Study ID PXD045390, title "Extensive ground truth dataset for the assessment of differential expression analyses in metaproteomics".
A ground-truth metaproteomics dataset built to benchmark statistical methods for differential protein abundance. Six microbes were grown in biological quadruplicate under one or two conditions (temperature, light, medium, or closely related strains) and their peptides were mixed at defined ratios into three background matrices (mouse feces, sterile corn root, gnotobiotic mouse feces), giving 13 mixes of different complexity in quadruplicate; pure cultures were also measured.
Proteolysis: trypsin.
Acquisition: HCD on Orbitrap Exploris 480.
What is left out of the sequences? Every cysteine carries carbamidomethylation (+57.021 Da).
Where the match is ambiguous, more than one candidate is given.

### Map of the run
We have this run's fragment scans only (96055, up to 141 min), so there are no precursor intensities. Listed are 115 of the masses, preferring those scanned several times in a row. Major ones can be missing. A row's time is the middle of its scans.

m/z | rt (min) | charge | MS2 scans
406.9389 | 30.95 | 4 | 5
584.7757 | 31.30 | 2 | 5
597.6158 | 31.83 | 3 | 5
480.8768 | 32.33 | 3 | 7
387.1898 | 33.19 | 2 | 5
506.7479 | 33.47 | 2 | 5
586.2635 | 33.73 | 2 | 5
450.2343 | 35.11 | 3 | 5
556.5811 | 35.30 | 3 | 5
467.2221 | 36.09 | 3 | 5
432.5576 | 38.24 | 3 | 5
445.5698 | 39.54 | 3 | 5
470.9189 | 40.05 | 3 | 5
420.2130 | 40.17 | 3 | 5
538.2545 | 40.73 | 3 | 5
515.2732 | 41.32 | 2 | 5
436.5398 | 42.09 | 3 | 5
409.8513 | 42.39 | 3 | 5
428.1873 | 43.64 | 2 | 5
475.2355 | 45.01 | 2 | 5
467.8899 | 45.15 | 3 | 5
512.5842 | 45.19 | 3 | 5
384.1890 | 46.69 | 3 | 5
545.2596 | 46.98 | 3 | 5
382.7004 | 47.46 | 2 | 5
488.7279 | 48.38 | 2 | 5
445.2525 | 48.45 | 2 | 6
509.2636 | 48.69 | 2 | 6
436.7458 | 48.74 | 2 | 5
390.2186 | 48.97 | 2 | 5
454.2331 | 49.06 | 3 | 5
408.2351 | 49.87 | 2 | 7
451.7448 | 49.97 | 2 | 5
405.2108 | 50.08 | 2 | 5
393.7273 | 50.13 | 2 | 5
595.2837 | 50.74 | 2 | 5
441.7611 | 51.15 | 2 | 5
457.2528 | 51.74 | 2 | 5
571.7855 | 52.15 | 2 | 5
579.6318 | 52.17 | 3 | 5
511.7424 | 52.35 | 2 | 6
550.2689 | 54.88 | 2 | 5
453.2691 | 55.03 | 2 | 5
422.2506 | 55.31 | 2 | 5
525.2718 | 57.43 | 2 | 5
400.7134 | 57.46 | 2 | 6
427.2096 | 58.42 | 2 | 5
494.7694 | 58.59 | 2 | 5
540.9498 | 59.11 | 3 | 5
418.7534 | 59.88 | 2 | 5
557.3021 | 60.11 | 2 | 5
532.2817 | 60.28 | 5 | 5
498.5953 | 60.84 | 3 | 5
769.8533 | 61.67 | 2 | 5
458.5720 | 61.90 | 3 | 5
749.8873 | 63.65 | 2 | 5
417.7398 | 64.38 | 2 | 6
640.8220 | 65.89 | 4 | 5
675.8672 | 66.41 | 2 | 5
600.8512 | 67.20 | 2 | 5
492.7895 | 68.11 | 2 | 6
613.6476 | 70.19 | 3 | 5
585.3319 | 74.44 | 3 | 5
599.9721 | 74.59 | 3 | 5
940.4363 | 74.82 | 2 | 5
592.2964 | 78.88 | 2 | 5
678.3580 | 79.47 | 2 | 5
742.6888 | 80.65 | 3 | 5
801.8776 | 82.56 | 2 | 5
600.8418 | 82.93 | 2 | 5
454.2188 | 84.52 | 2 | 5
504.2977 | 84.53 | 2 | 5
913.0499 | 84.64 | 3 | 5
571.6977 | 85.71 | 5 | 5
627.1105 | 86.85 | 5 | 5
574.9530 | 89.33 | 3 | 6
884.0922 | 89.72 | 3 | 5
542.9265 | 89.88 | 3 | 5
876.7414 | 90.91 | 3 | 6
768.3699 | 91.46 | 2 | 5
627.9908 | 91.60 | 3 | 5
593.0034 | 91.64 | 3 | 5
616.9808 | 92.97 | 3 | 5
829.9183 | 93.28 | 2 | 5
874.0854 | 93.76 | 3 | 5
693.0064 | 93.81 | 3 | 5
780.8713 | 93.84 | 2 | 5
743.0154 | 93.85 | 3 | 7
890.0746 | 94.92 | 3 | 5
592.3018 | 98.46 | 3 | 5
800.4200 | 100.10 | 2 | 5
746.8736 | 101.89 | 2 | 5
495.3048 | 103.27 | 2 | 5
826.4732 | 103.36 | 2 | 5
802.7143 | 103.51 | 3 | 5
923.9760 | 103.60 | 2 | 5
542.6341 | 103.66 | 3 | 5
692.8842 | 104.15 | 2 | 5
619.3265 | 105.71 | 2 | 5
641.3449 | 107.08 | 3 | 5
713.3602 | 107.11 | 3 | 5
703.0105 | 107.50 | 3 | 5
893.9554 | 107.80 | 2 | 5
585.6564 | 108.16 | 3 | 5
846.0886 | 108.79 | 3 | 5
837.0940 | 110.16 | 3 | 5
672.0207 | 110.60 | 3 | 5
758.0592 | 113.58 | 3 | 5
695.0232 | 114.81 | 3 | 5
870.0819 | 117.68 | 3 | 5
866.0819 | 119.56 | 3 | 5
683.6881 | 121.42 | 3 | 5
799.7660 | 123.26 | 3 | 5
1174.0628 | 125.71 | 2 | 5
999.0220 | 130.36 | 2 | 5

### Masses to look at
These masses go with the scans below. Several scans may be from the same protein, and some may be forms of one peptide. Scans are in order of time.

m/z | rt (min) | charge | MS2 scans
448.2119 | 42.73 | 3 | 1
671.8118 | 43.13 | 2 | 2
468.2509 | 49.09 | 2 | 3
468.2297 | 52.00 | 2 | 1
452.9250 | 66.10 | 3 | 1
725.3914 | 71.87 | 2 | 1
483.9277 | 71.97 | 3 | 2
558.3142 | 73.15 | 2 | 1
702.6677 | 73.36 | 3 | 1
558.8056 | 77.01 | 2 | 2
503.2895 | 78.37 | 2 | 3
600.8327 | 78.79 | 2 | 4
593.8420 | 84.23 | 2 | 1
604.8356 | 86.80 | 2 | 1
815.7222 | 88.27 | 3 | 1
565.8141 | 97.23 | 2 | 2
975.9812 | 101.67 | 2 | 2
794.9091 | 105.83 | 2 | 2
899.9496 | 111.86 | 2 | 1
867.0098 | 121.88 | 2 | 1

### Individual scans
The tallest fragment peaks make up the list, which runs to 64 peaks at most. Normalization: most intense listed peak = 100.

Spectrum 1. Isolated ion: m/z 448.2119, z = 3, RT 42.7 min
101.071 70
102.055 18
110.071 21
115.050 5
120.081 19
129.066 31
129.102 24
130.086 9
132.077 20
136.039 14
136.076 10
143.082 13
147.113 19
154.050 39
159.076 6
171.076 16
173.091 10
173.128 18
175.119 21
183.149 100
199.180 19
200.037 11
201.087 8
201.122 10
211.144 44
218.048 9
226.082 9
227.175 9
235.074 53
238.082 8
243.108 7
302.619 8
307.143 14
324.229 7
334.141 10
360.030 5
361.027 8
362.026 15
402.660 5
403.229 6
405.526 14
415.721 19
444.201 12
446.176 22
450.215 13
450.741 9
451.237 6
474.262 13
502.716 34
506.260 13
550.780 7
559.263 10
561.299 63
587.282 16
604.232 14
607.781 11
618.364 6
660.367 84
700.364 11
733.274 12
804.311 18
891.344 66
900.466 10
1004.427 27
Fragment ions: 147.113 [y1]; 307.143 [y2]; 444.201 [y3]; 604.232 [y4]; 302.619 [y4++]; 733.274 [y5]; 804.311 [y6]; 402.660 [y6++]; 891.344 [y7]; 446.176 [y7++]; 1004.427 [y8]; 502.716 [y8++]; 559.263 [y9++]; 607.781 [y10++]; 405.526 [y10+++]; 129.066 [b2]; 129.102 [y1-H2O]; 130.086 [y1-NH3]; 101.071 [a2]; 324.229 [int(PII)]; 102.055 [immonium E]; 110.071 [immonium H]
Rank 1: GAPIISAECHCK (99%)
Likely co-fragmented peptide: SM(ox)VSAVER/2 at m/z 447.72, with 175.119 [y1]; 235.074 [b2]; 334.141 [b3]; 403.229 [y3]; 561.299 [y5]; 660.367 [y6]

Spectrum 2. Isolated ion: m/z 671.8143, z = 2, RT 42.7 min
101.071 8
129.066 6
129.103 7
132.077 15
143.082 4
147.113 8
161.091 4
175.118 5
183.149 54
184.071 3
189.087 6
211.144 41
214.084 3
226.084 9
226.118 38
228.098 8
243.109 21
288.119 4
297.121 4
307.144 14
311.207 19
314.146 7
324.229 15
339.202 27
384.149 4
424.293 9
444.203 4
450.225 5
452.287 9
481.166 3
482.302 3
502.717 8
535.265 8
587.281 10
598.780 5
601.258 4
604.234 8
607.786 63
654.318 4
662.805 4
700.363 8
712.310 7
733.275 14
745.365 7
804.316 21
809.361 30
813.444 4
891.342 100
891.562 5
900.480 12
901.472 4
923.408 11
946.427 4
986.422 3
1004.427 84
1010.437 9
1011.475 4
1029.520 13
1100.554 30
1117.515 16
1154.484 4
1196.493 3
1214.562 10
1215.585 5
The same neutral mass as scan 1, at another charge and at about the same time. Shared peaks include scan 1's y3, y4, y5, y6, y7, y8, y8++ and y10++.
Fragment ions: 147.113 [y1]; 307.144 [y2]; 444.203 [y3]; 604.234 [y4]; 733.275 [y5]; 804.316 [y6]; 891.342 [y7]; 1004.427 [y8]; 502.717 [y8++]; 1117.515 [y9]; 1214.562 [y10]; 607.786 [y10++]; 129.066 [b2]; 226.118 [b3]; 339.202 [b4]; 452.287 [b5]; 129.103 [y1-H2O]; 986.422 [y8-H2O]; 598.780 [y10-H2O++]; 101.071 [a2]; 311.207 [a4]; 424.293 [a5]; 662.805 [p-H2O++]; 183.149 [int(PI-CO)]; 211.144 [int(PI)]; 288.119 [int(SAE)]; 324.229 [int(PII)]
Rank 1: GAPIISAECHCK (99%)
Likely co-fragmented peptide: NQAESLIHSSEK/2 at m/z 671.83, with 243.109 [b2]; 314.146 [b3]; 587.281 [y5]; 700.363 [y6]; 813.444 [y7]; 900.480 [y8]; 1029.520 [y9]; 1100.554 [y10]

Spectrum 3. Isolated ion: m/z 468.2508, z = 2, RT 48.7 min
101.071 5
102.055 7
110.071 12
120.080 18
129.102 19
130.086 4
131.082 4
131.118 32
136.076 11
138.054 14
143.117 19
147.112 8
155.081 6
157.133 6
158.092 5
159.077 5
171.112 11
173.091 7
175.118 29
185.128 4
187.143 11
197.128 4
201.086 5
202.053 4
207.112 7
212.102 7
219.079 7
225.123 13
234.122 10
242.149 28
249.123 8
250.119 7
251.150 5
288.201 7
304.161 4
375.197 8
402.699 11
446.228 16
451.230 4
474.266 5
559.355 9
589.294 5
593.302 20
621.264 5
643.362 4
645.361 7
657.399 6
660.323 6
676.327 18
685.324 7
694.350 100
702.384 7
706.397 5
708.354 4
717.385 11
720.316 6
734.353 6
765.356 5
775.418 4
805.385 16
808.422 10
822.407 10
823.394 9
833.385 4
Fragment ions: 175.118 [y1]; 304.161 [y2]; 375.197 [y3]; 593.302 [y5]; 694.350 [y6]; 822.407 [y7]; 242.149 [b2]; 158.092 [y1-NH3]; 805.385 [y7-NH3]; 402.699 [y7-H2O++]; 225.123 [b2-NH3]; 173.091 [int(AE-CO)]; 201.086 [int(AE)]; 249.123 [int(TF)]; 101.071 [immonium Q]; 102.055 [immonium E]; 120.080 [immonium F]
Rank 1: LQTFAAER (99%)
Likely co-fragmented peptide: NFSDGEIR/2 at m/z 469.22, with 288.201 [y2]; 474.266 [y4]; 589.294 [y5]; 676.327 [y6]; 823.394 [y7]

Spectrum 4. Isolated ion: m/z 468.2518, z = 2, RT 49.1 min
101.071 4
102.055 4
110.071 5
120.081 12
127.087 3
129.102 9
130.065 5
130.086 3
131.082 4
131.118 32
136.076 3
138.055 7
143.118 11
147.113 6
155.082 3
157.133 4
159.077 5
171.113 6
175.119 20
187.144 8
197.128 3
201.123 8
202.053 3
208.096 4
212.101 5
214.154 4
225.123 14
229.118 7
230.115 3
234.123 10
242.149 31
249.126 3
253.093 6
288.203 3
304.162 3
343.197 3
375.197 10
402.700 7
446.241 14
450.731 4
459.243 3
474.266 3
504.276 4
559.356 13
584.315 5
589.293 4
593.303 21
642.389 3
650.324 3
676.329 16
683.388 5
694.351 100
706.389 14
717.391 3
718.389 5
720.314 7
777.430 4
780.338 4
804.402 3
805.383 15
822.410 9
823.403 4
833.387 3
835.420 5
Same precursor as scan 3 and at about the same time. Shared peaks include scan 3's b2, y1, y2, y3, y5, y6 and y7.
Fragment ions: 175.119 [y1]; 304.162 [y2]; 375.197 [y3]; 593.303 [y5]; 694.351 [y6]; 822.410 [y7]; 242.149 [b2]; 343.197 [b3]; 804.402 [y7-H2O]; 805.383 [y7-NH3]; 402.700 [y7-H2O++]; 225.123 [b2-NH3]; 214.154 [a2]; 459.243 [p-H2O++]; 212.101 [int(QT-H2O)]; 230.115 [int(QT)]; 101.071 [immonium Q]; 102.055 [immonium E]; 120.081 [immonium F]
Rank 1: LQTFAAER (99%)

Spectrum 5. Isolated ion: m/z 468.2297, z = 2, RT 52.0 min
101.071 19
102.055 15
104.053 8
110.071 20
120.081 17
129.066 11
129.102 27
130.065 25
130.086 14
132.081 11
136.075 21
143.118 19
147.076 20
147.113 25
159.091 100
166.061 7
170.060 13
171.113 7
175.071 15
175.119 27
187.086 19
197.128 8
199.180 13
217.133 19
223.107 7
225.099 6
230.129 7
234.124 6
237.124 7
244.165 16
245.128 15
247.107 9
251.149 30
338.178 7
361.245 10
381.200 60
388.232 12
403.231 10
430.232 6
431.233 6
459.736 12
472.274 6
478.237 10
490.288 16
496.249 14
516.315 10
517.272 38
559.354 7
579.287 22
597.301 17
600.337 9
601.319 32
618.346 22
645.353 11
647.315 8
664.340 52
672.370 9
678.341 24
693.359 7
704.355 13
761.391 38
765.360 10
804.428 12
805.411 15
Fragment ions: 175.119 [y1]; 388.232 [y3]; 517.272 [y4]; 664.340 [y5]; 761.391 [y6]; 381.200 [y6++]; 175.071 [b2]; 147.076 [a2]; 102.055 [immonium E]; 120.081 [immonium F]
Rank 1: SSPFEVNR (90%)
Likely co-fragmented peptide: LHSSATWQETLK/3 at m/z 467.58, with 147.113 [y1]; 251.149 [b2]; 361.245 [y3]; 490.288 [y4]; 496.249 [b5]; 597.301 [b6]; 618.346 [y5]; 804.428 [y6]

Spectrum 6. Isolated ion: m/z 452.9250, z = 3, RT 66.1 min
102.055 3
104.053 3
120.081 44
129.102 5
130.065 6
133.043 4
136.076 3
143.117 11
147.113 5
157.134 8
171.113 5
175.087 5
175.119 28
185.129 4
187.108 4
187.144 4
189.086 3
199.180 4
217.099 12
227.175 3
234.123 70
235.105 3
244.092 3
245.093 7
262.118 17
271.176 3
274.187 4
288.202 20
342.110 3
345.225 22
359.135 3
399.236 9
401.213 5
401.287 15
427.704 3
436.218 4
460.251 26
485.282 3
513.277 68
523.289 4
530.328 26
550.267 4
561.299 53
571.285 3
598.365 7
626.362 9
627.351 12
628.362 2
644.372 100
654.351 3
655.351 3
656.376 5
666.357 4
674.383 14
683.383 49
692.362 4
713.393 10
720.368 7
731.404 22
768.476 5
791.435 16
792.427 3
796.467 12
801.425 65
Fragment ions: 175.119 [y1]; 274.187 [y2]; 345.225 [y3]; 460.251 [y4]; 561.299 [y5]; 674.383 [y6]; 731.404 [y7]; 399.236 [b3]; 513.277 [b4]; 626.362 [b5]; 683.383 [b6]; 796.467 [b7]; 656.376 [y6-H2O]; 713.393 [y7-H2O]; 666.357 [b6-NH3]; 485.282 [a4]; 598.365 [a5]; 768.476 [a7]; 102.055 [immonium E]
Rank 1: RLENLGLTDAVR (99%)

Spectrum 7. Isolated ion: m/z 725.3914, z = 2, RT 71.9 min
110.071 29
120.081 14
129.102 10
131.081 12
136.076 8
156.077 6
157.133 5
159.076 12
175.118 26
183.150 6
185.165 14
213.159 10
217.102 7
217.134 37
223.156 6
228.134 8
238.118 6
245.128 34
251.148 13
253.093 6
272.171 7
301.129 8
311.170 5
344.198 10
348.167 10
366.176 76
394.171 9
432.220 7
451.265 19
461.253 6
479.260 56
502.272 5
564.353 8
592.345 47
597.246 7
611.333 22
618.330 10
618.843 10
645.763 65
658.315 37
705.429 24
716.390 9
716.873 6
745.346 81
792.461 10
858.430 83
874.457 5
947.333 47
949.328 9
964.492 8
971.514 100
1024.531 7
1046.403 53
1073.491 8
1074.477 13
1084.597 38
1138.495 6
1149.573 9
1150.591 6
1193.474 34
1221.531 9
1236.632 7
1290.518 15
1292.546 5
Fragment ions: 175.118 [y1]; 432.220 [y4]; 658.315 [y6]; 745.346 [y7]; 858.430 [y8]; 971.514 [y9]; 1084.597 [y10]; 611.333 [y11++]; 366.176 [b3]; 479.260 [b4]; 592.345 [b5]; 705.429 [b6]; 792.461 [b7]; 348.167 [b3-H2O]; 461.253 [b4-H2O]; 451.265 [a4]; 564.353 [a5]; 716.873 [p-NH3++]; 223.156 [int(HL-CO)]; 251.148 [int(HL)]; 253.093 [int(DH)]; 110.071 [immonium H]
Rank 1: IDHLLLSPEAADR (99%)

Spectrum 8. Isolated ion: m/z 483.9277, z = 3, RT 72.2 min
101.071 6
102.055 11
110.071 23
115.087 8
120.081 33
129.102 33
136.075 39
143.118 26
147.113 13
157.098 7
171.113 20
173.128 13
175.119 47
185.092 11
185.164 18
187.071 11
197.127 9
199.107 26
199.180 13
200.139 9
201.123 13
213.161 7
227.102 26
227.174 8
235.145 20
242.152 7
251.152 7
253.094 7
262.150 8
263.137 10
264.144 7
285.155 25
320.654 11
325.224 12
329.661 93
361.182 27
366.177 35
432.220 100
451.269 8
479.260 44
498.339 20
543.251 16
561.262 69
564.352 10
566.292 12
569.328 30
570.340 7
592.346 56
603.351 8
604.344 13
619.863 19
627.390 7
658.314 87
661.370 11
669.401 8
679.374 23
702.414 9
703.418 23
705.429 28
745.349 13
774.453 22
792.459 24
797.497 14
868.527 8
Same neutral mass as scan 7, at another charge and at about the same time. The peaks in common include scan 7's b4, b5, b6, b7, y1, y4, y6 and y7.
Fragment ions: 175.119 [y1]; 361.182 [y3]; 432.220 [y4]; 561.262 [y5]; 658.314 [y6]; 329.661 [y6++]; 745.349 [y7]; 366.177 [b3]; 479.260 [b4]; 592.346 [b5]; 705.429 [b6]; 792.459 [b7]; 543.251 [y5-H2O]; 320.654 [y6-H2O++]; 774.453 [b7-H2O]; 201.123 [a2]; 451.269 [a4]; 564.352 [a5]; 157.098 [int(SP-CO)]; 185.092 [int(SP)]; 187.071 [int(AD)]; 199.107 [int(PE-CO)]; 199.180 [int(LL-CO)]; 227.102 [int(PE)]; 227.174 [int(LL)]; 251.152 [int(HL)]; 253.094 [int(DH)]; 102.055 [immonium E]; 110.071 [immonium H]
Rank 1: IDHLLLSPEAADR (99%)

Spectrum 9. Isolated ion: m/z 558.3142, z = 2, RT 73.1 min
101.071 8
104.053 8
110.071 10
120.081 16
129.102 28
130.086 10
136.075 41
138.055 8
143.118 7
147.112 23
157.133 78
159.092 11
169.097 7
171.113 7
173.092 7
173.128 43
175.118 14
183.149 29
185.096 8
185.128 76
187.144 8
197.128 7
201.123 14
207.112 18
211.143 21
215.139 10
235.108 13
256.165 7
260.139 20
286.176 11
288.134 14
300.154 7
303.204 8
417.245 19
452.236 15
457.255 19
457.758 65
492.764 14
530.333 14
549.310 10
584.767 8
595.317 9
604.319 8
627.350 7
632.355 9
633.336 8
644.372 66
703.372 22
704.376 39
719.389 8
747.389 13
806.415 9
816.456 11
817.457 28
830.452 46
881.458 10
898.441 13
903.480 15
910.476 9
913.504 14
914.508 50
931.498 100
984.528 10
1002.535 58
Fragment ions: 147.112 [y1]; 303.204 [y3]; 417.245 [y4]; 530.333 [y5]; 644.372 [y6]; 830.452 [y7]; 931.498 [y8]; 1002.535 [y9]; 185.128 [b2]; 286.176 [b3]; 129.102 [y1-H2O]; 130.086 [y1-NH3]; 627.350 [y6-NH3]; 984.528 [y9-H2O]; 492.764 [y9-H2O++]; 157.133 [a2]; 549.310 [p-H2O++]; 173.092 [int(AT)]; 260.139 [int(TW-CO)]; 288.134 [int(TW)]; 159.092 [immonium W]
Rank 1: IATWNINGVK (99%)

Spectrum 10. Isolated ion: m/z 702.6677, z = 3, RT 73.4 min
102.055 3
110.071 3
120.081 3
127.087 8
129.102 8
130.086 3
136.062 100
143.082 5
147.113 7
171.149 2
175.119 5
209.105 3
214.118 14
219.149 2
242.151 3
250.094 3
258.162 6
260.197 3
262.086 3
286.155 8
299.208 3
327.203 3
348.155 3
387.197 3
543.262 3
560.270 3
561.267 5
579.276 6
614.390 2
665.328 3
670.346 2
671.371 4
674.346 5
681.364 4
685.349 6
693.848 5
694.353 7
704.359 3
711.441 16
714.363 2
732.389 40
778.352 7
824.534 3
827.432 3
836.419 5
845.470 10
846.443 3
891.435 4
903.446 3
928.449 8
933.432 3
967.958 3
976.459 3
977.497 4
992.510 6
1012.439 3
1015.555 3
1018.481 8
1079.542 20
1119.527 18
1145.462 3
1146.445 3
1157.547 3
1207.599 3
Fragment ions: none made
Rank 1: unknown
Several fragments fit a peptide of similar m/z: AAALSM(ox)IPTSTGAAK/2 at m/z 703.37, with 143.082 [b2]; 147.113 [y1]; 214.118 [b3]; 327.203 [b4]; 561.267 [b6]; 732.389 [y8]; 845.470 [y9]; 992.510 [y10]; 1079.542 [y11]

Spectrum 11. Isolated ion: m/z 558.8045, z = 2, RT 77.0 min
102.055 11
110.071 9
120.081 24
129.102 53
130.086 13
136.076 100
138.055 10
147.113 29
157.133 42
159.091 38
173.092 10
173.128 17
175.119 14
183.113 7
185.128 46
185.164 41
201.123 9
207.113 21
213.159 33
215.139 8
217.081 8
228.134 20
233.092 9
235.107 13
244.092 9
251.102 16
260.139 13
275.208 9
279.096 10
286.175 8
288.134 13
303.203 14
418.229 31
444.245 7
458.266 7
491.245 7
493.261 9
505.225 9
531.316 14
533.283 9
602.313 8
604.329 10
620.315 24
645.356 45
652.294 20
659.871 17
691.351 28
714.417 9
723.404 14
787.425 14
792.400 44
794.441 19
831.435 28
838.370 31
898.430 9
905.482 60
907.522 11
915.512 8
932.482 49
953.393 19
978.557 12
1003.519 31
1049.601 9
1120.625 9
Against scan 9, this peptide measures about 0.98 Da heavier. The peaks in common include that scan's b2, b3, y1 and y3. Moved by the same mass: scan 9's y4 to 418.229, y5 to 531.316, y6 to 645.356, y7 to 831.435, y8 to 932.482.
Fragment ions: 147.113 [y1]; 303.203 [y3]; 418.229 [y4]; 531.316 [y5]; 645.356 [y6]; 831.435 [y7]; 932.482 [y8]; 1003.519 [y9]; 185.128 [b2]; 286.175 [b3]; 129.102 [y1-H2O]; 130.086 [y1-NH3]; 493.261 [y9-H2O++]; 157.133 [a2]; 159.091 [immonium W]
Rank 1: IATWNIN(deam)GVK (99%)

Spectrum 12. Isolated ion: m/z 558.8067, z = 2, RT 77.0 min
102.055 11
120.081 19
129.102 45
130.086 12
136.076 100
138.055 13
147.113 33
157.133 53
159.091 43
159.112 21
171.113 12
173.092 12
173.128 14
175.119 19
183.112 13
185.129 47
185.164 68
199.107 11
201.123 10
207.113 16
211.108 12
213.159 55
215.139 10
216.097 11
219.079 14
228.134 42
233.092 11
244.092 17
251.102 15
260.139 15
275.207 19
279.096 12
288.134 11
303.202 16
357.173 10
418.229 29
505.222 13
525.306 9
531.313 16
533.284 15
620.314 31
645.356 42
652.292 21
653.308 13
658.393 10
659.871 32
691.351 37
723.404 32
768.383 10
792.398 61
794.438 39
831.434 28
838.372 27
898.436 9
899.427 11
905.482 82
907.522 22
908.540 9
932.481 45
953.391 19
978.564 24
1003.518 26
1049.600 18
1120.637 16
Same precursor as scan 11 and at about the same time. Shared peaks include that scan's y1, y3, y4, y5, y6, y7, y8 and y9.
Fragment ions: 147.113 [y1]; 303.202 [y3]; 418.229 [y4]; 531.313 [y5]; 645.356 [y6]; 831.434 [y7]; 932.481 [y8]; 1003.518 [y9]; 185.129 [b2]; 129.102 [y1-H2O]; 130.086 [y1-NH3]; 157.133 [a2]; 159.091 [immonium W]
Rank 1: IATWNIN(deam)GVK (99%)

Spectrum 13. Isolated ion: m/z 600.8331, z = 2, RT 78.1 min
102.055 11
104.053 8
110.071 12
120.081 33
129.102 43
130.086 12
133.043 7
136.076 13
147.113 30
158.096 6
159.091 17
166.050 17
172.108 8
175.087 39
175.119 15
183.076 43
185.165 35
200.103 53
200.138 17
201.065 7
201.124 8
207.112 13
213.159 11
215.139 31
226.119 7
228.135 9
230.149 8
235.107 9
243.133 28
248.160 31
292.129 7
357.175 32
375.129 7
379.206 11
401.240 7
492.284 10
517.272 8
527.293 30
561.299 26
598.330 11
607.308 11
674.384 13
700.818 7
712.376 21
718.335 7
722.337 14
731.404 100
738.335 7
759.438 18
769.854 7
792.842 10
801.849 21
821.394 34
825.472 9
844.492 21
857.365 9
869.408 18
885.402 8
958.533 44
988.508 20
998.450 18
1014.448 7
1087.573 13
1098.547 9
Relative to scan 6, the neutral mass is about 156.10 Da lighter. Recurring here: that scan's y1, y5, y6 and y7. Moved by the same mass: scan 6's b3 to 243.133 (b2 here), b4 to 357.175 (b3 here).
Fragment ions: 175.119 [y1]; 561.299 [y5]; 674.384 [y6]; 731.404 [y7]; 844.492 [y8]; 958.533 [y9]; 1087.573 [y10]; 243.133 [b2]; 357.175 [b3]; 215.139 [a2]; 102.055 [immonium E]
Rank 1: LENLGLTDAVR (99%)

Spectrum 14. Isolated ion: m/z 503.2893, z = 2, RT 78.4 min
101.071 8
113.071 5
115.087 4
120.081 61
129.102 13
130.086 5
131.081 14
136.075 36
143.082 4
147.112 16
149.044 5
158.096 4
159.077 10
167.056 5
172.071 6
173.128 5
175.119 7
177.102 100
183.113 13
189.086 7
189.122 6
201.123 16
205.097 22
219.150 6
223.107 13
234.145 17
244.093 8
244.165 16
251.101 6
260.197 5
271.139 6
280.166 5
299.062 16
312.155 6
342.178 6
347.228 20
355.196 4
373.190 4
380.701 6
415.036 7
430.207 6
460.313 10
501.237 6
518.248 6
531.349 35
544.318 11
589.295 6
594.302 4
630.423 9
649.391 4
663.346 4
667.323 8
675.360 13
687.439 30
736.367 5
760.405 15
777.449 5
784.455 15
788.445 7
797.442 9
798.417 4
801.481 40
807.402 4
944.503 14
Fragment ions: 147.112 [y1]; 234.145 [y2]; 347.228 [y3]; 460.313 [y4]; 531.349 [y5]; 630.423 [y6]; 687.439 [y7]; 801.481 [y8]; 205.097 [b2]; 129.102 [y1-H2O]; 130.086 [y1-NH3]; 784.455 [y8-NH3]; 177.102 [a2]; 172.071 [int(NG)]; 173.128 [int(LS-CO)]; 183.113 [int(LS-H2O)]; 201.123 [int(LS)]; 271.139 [int(NGV)]; 342.178 [int(NGVA)]; 120.081 [immonium F]
Rank 1: GFNGVAILSK (99%)

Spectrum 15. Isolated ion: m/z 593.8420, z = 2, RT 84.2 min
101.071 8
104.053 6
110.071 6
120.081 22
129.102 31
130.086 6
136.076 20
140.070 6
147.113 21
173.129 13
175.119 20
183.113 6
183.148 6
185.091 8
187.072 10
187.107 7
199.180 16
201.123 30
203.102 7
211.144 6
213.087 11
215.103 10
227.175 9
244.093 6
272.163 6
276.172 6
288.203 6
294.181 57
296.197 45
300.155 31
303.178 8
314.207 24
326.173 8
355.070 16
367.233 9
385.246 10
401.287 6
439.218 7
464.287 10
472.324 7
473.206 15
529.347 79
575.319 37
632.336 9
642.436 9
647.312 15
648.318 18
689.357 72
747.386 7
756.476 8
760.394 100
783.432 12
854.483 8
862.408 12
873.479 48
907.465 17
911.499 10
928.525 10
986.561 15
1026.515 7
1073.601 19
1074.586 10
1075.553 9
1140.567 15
Fragment ions: 175.119 [y1]; 288.203 [y2]; 632.336 [y5]; 689.357 [y6]; 760.394 [y7]; 873.479 [y8]; 986.561 [y9]; 1073.601 [y10]; 201.123 [b2]; 314.207 [b3]; 183.113 [b2-H2O]; 296.197 [b3-H2O]; 173.129 [a2]; 385.246 [int(SLLA)]
Rank 1: ISLLAGTENLR (99%)
Likely co-fragmented peptide: KLLDQGQAGDNIGALIR/3 at m/z 594.67, with 401.287 [y3]; 472.324 [y4]; 529.347 [y5]; 756.476 [y7]; 783.432 [b7]; 911.499 [b9]; 928.525 [y9]; 1026.515 [b10]; 1140.567 [b11]

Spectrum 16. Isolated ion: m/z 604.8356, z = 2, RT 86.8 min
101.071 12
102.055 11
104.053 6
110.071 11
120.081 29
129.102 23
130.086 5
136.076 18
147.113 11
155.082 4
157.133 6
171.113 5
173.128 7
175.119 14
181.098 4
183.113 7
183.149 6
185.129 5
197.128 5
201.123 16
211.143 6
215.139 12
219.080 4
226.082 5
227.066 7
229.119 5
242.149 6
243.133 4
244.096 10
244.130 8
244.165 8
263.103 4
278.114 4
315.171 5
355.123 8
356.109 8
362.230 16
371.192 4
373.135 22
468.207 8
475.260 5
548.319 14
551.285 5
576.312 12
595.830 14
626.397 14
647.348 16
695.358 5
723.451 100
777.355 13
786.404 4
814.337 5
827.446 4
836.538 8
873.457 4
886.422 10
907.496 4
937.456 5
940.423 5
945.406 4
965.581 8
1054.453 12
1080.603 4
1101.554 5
Fragment ions: 175.119 [y1]; 626.397 [y5]; 723.451 [y6]; 362.230 [y6++]; 836.538 [y7]; 965.581 [y8]; 1080.603 [y9]; 244.096 [b2]; 373.135 [b3]; 226.082 [b2-H2O]; 227.066 [b2-NH3]; 355.123 [b3-H2O]; 356.109 [b3-NH3]; 468.207 [b4-H2O]; 101.071 [a1]; 595.830 [p-H2O++]; 183.149 [int(LP-CO)]; 211.143 [int(LP)]; 215.139 [int(EL-CO)]; 242.149 [int(LQ)]; 243.133 [int(EL)]; 102.055 [immonium E]
Rank 1: QDELPPLQLR (99%)
Likely co-fragmented peptide: SGVAINGFEGGQM(ox)PIYR/3 at m/z 604.63, with 244.130 [b3]; 548.319 [y4]; 695.358 [y5]; 937.456 [y8]

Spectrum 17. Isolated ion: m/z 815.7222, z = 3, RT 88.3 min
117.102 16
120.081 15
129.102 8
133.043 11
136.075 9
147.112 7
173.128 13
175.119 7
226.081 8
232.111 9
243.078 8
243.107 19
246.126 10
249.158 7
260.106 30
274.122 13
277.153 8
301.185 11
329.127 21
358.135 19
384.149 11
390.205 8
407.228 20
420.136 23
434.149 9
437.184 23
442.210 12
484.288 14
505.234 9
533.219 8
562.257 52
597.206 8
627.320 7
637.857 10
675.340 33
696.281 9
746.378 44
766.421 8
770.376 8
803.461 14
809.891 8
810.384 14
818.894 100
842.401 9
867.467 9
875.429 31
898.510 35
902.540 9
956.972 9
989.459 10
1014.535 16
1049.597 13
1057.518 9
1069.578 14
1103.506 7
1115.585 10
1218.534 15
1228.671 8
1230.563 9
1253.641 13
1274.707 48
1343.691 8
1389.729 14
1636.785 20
Fragment ions: 147.112 [y1]; 407.228 [y3]; 1057.518 [y8]; 1253.641 [y10]; 627.320 [y10++]; 770.376 [y13++]; 1636.785 [y14]; 818.894 [y14++]; 875.429 [y15++]; 956.972 [y16++]; 260.106 [b2]; 420.136 [b3]; 533.219 [b4]; 696.281 [b5]; 129.102 [y1-H2O]; 390.205 [y3-NH3]; 675.340 [y11-H2O++]; 809.891 [y14-H2O++]; 810.384 [y14-NH3++]; 232.111 [a2]; 384.149 [int(PN(deam)GN)]; 434.149 [int(CCI)]; 437.184 [int(CIY)]; 133.043 [immonium C(cam)]; 136.075 [immonium Y]
Rank 1: VCCIYLPN(deam)GNPVETEKYPYK (45%) or VCCLYLPN(deam)GNPVETEKYPYK (45%) or VCCIYLPNGN(deam)PVETEKYPYK (5%)

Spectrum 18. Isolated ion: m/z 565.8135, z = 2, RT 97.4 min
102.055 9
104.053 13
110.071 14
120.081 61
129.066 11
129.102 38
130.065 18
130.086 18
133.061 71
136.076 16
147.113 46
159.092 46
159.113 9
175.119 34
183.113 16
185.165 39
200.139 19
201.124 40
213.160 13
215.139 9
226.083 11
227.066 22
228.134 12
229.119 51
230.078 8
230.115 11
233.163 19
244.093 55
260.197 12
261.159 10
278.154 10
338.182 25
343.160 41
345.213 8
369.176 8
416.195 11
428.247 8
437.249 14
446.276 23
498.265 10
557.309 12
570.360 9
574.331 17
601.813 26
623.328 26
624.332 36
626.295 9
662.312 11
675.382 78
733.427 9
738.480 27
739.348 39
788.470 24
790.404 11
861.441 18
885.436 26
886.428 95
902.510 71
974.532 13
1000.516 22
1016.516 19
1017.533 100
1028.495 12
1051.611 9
Fragment ions: 147.113 [y1]; 260.197 [y2]; 446.276 [y3]; 574.331 [y4]; 675.382 [y5]; 788.470 [y6]; 902.510 [y7]; 1017.533 [y8]; 229.119 [b2]; 343.160 [b3]; 129.102 [y1-H2O]; 130.086 [y1-NH3]; 1000.516 [y8-NH3]; 201.124 [a2]; 416.195 [int(TQW)]; 159.092 [immonium W]
Rank 1: IDNLTQWLK (99%)
Likely co-fragmented peptide: FLENLGSWNPMLAKDDEKR/4 at m/z 566.53, with 175.119 [y1]; 261.159 [b2]; 662.312 [y5]; 790.404 [y6]; 861.441 [y7]; 974.532 [y8]

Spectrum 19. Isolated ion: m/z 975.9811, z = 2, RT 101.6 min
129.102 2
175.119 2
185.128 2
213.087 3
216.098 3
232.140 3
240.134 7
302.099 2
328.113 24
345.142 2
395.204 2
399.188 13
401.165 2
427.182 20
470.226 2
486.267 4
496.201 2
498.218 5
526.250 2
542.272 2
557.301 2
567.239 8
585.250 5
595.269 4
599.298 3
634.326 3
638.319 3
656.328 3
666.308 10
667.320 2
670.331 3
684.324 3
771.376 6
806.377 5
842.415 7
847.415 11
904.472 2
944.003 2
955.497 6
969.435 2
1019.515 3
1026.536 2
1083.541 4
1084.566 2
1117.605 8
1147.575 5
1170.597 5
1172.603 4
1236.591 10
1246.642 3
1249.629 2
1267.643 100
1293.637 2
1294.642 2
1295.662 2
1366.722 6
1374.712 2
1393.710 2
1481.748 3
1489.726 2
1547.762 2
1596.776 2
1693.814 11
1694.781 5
Fragment ions: 175.119 [y1]; 232.140 [y2]; 395.204 [y3]; 542.272 [y4]; 599.298 [y5]; 670.331 [y6]; 771.376 [y7]; 842.415 [y8]; 955.497 [y9]; 1026.536 [y10]; 1170.597 [y12]; 1267.643 [y13]; 634.326 [y13++]; 1366.722 [y14]; 1481.748 [y15]; 1596.776 [y16]; 1693.814 [y17]; 847.415 [y17++]; 470.226 [b5]; 585.250 [b6]; 684.324 [b7]; 1249.629 [y13-H2O]; 240.134 [b3-H2O]; 567.239 [b6-H2O]; 666.308 [b7-H2O]; 656.328 [a7]; 185.128 [int(AL)]; 213.087 [int(PD)]; 216.098 [int(SGA)]; 328.113 [int(PDD)]; 399.188 [int(SVPD)]; 427.182 [int(VPDD)]
Rank 1: ASVPDDVPSGALATAGFYGR (99%)
Likely co-fragmented peptide: EIGYDGAVTNEFVAPVDR/2 at m/z 976.47, with 486.267 [y4]; 557.301 [y5]; 1147.575 [y10]; 1246.642 [y11]; 1489.726 [y14]

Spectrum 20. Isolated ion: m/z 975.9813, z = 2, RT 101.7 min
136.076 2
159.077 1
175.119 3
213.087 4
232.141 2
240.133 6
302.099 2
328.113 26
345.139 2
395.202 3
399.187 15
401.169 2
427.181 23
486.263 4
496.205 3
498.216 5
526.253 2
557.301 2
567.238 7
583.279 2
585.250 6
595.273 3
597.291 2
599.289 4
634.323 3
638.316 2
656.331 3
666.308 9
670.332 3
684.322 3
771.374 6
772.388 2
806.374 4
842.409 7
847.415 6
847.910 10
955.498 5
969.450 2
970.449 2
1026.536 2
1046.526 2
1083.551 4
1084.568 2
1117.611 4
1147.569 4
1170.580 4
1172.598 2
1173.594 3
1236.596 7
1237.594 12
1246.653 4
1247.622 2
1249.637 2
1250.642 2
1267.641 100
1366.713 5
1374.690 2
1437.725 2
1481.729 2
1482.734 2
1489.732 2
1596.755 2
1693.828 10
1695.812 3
Same precursor as scan 19 and at about the same time. Shared peaks include that scan's y12, y13, y13++, y14, y15, y16, y17 and y17++.
Fragment ions: 175.119 [y1]; 232.141 [y2]; 395.202 [y3]; 599.289 [y5]; 670.332 [y6]; 771.374 [y7]; 842.409 [y8]; 955.498 [y9]; 1026.536 [y10]; 1083.551 [y11]; 1170.580 [y12]; 1267.641 [y13]; 634.323 [y13++]; 1366.713 [y14]; 1481.729 [y15]; 1596.755 [y16]; 1693.828 [y17]; 847.415 [y17++]; 159.077 [b2]; 585.250 [b6]; 684.322 [b7]; 1249.637 [y13-H2O]; 240.133 [b3-H2O]; 567.238 [b6-H2O]; 666.308 [b7-H2O]; 213.087 [int(PD)]; 328.113 [int(PDD)]; 399.187 [int(SVPD)]; 427.181 [int(VPDD)]; 136.076 [immonium Y]; 847.910 [y17++ isotope]; 1250.642 [y13-H2O isotope]; 1482.734 [y15 isotope]
Rank 1: ASVPDDVPSGALATAGFYGR (99%)
Likely co-fragmented peptide: EIGYDGAVTNEFVAPVDR/2 at m/z 976.47, with 486.263 [y4]; 557.301 [y5]; 1046.526 [y9]; 1147.569 [y10]; 1489.732 [y14]

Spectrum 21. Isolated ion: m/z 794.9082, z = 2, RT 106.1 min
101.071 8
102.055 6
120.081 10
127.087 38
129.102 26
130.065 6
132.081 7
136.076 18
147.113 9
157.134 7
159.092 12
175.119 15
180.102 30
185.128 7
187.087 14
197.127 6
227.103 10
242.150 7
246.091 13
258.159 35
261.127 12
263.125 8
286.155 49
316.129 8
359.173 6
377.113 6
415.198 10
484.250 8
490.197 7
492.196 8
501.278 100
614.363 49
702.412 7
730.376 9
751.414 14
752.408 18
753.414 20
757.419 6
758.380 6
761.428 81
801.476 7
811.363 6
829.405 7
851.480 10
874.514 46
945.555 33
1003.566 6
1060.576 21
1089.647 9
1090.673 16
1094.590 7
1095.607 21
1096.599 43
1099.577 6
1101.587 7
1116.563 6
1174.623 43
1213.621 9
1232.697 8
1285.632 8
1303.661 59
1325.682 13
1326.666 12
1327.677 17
Fragment ions: 175.119 [y1]; 501.278 [y4]; 614.363 [y5]; 761.428 [y6]; 874.514 [y7]; 945.555 [y8]; 1060.576 [y9]; 1174.623 [y10]; 1303.661 [y11]; 286.155 [b2]; 415.198 [b3]; 484.250 [y4-NH3]; 811.363 [b7-NH3]; 258.159 [a2]; 157.134 [int(AL-CO)]; 185.128 [int(AL)]; 316.129 [int(WE)]; 101.071 [immonium Q]; 102.055 [immonium E]; 120.081 [immonium F]; 159.092 [immonium W]
Rank 1: VWENDALFLPQTR (99%)

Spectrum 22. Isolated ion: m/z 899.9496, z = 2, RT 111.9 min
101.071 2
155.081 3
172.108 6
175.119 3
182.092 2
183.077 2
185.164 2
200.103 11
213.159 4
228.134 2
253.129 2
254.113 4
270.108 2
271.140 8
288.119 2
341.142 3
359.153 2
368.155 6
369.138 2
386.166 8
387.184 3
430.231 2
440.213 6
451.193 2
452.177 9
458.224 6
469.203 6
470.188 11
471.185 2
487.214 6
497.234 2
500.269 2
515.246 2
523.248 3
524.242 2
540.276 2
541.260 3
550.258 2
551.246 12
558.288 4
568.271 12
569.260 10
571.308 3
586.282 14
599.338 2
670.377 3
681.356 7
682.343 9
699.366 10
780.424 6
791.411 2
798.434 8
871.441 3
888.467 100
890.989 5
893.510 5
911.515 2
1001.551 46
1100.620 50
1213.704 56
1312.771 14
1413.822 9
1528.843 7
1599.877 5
Fragment ions: 893.510 [y7]; 213.159 [b2]; 185.164 [a2]
Rank 1: VLASCCNTPIFLEFK (60%)
Likely co-fragmented peptide: QAADTVIVIPNQNLFR/2 at m/z 899.99, with 175.119 [y1]; 200.103 [b2]; 271.140 [b3]; 386.166 [b4]; 487.214 [b5]; 586.282 [b6]; 699.366 [b7]; 791.411 [y6]; 798.434 [b8]; 888.467 [y7]; 911.515 [b9]; 1001.551 [y8]; 1100.620 [y9]; 1213.704 [y10]; 1312.771 [y11]; 1413.822 [y12]; 1528.843 [y13]; 1599.877 [y14]

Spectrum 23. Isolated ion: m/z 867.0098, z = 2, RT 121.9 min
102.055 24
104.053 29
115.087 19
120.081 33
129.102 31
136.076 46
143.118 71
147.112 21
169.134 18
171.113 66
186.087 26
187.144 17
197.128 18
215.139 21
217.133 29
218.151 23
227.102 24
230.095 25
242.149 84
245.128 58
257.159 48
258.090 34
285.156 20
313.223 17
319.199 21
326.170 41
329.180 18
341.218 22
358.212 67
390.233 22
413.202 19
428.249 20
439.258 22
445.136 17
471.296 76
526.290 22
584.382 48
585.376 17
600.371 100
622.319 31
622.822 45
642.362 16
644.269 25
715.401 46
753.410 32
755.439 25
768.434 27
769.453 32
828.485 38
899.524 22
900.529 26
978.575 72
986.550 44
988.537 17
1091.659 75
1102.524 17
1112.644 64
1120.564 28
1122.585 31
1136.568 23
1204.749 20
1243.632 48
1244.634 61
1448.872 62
Fragment ions: 768.434 [y8]; 978.575 [y10]; 1091.659 [y11]; 1204.749 [y12]; 1448.872 [y14]; 186.087 [b3]; 285.156 [b4]; 642.362 [b7]; 755.439 [b8]; 257.159 [a4]; 120.081 [immonium F]
Rank 1: GAGVPFILLPPPSAIGAR (90%)

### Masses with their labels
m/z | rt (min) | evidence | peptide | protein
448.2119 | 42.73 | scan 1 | GAPIISAECHCK | CENP-V/GFA domain-containing protein (Q1MEQ5)
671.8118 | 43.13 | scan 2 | GAPIISAECHCK | CENP-V/GFA domain-containing protein (Q1MEQ5)
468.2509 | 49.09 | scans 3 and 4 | LQTFAAER | xthA
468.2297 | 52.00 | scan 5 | SSPFEVNR | xthA
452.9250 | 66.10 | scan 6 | RLENLGLTDAVR | xthA
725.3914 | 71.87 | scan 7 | IDHLLLSPEAADR | xthA
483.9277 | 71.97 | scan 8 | IDHLLLSPEAADR | xthA
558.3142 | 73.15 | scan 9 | IATWNINGVK | xthA
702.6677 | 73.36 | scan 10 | unassigned | -
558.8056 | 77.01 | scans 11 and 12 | IATWNIN(deam)GVK | xthA
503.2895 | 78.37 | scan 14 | GFNGVAILSK | xthA
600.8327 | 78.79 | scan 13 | LENLGLTDAVR | xthA
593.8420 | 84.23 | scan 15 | ISLLAGTENLR | CENP-V/GFA domain-containing protein (Q1MEQ5)
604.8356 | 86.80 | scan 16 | QDELPPLQLR | CENP-V/GFA domain-containing protein (Q1MEQ5)
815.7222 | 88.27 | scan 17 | VCCIYLPN(deam)GNPVETEKYPYK (site uncertain) | xthA
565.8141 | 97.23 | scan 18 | IDNLTQWLK | xthA
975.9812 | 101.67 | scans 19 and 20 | ASVPDDVPSGALATAGFYGR | CENP-V/GFA domain-containing protein (Q1MEQ5)
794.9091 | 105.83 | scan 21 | VWENDALFLPQTR | xthA
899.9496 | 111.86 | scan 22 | VLASCCNTPIFLEFK (uncertain) | CENP-V/GFA domain-containing protein (Q1MEQ5), if the peptide is right
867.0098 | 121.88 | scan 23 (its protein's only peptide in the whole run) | GAGVPFILLPPPSAIGAR | Transmembrane component of ABC transporter (Q1MCW9) (rests on one peptide)

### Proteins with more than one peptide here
- Scans 1, 2, 15, 16, 19 and 20: 4 peptides of CENP-V/GFA domain-containing protein (RL3083, Q1MEQ5, Rhizobium johnstonii). These scans cover residues 21-32, 67-77, 118-127 and 137-156 of its 179 residues. Scan 22 may belong here too.
- Scans 3, 4, 5, 6, 7, 8, 9, 11, 12, 13, 14, 17, 18 and 21: 10 peptides of Exodeoxyribonuclease III (xthA, Q1MHN3, Rhizobium johnstonii). These scans cover residues 3-12, 15-23, 61-78, 106-125, 132-139, 166-178, 183-194 and 221-233 of its 263 residues.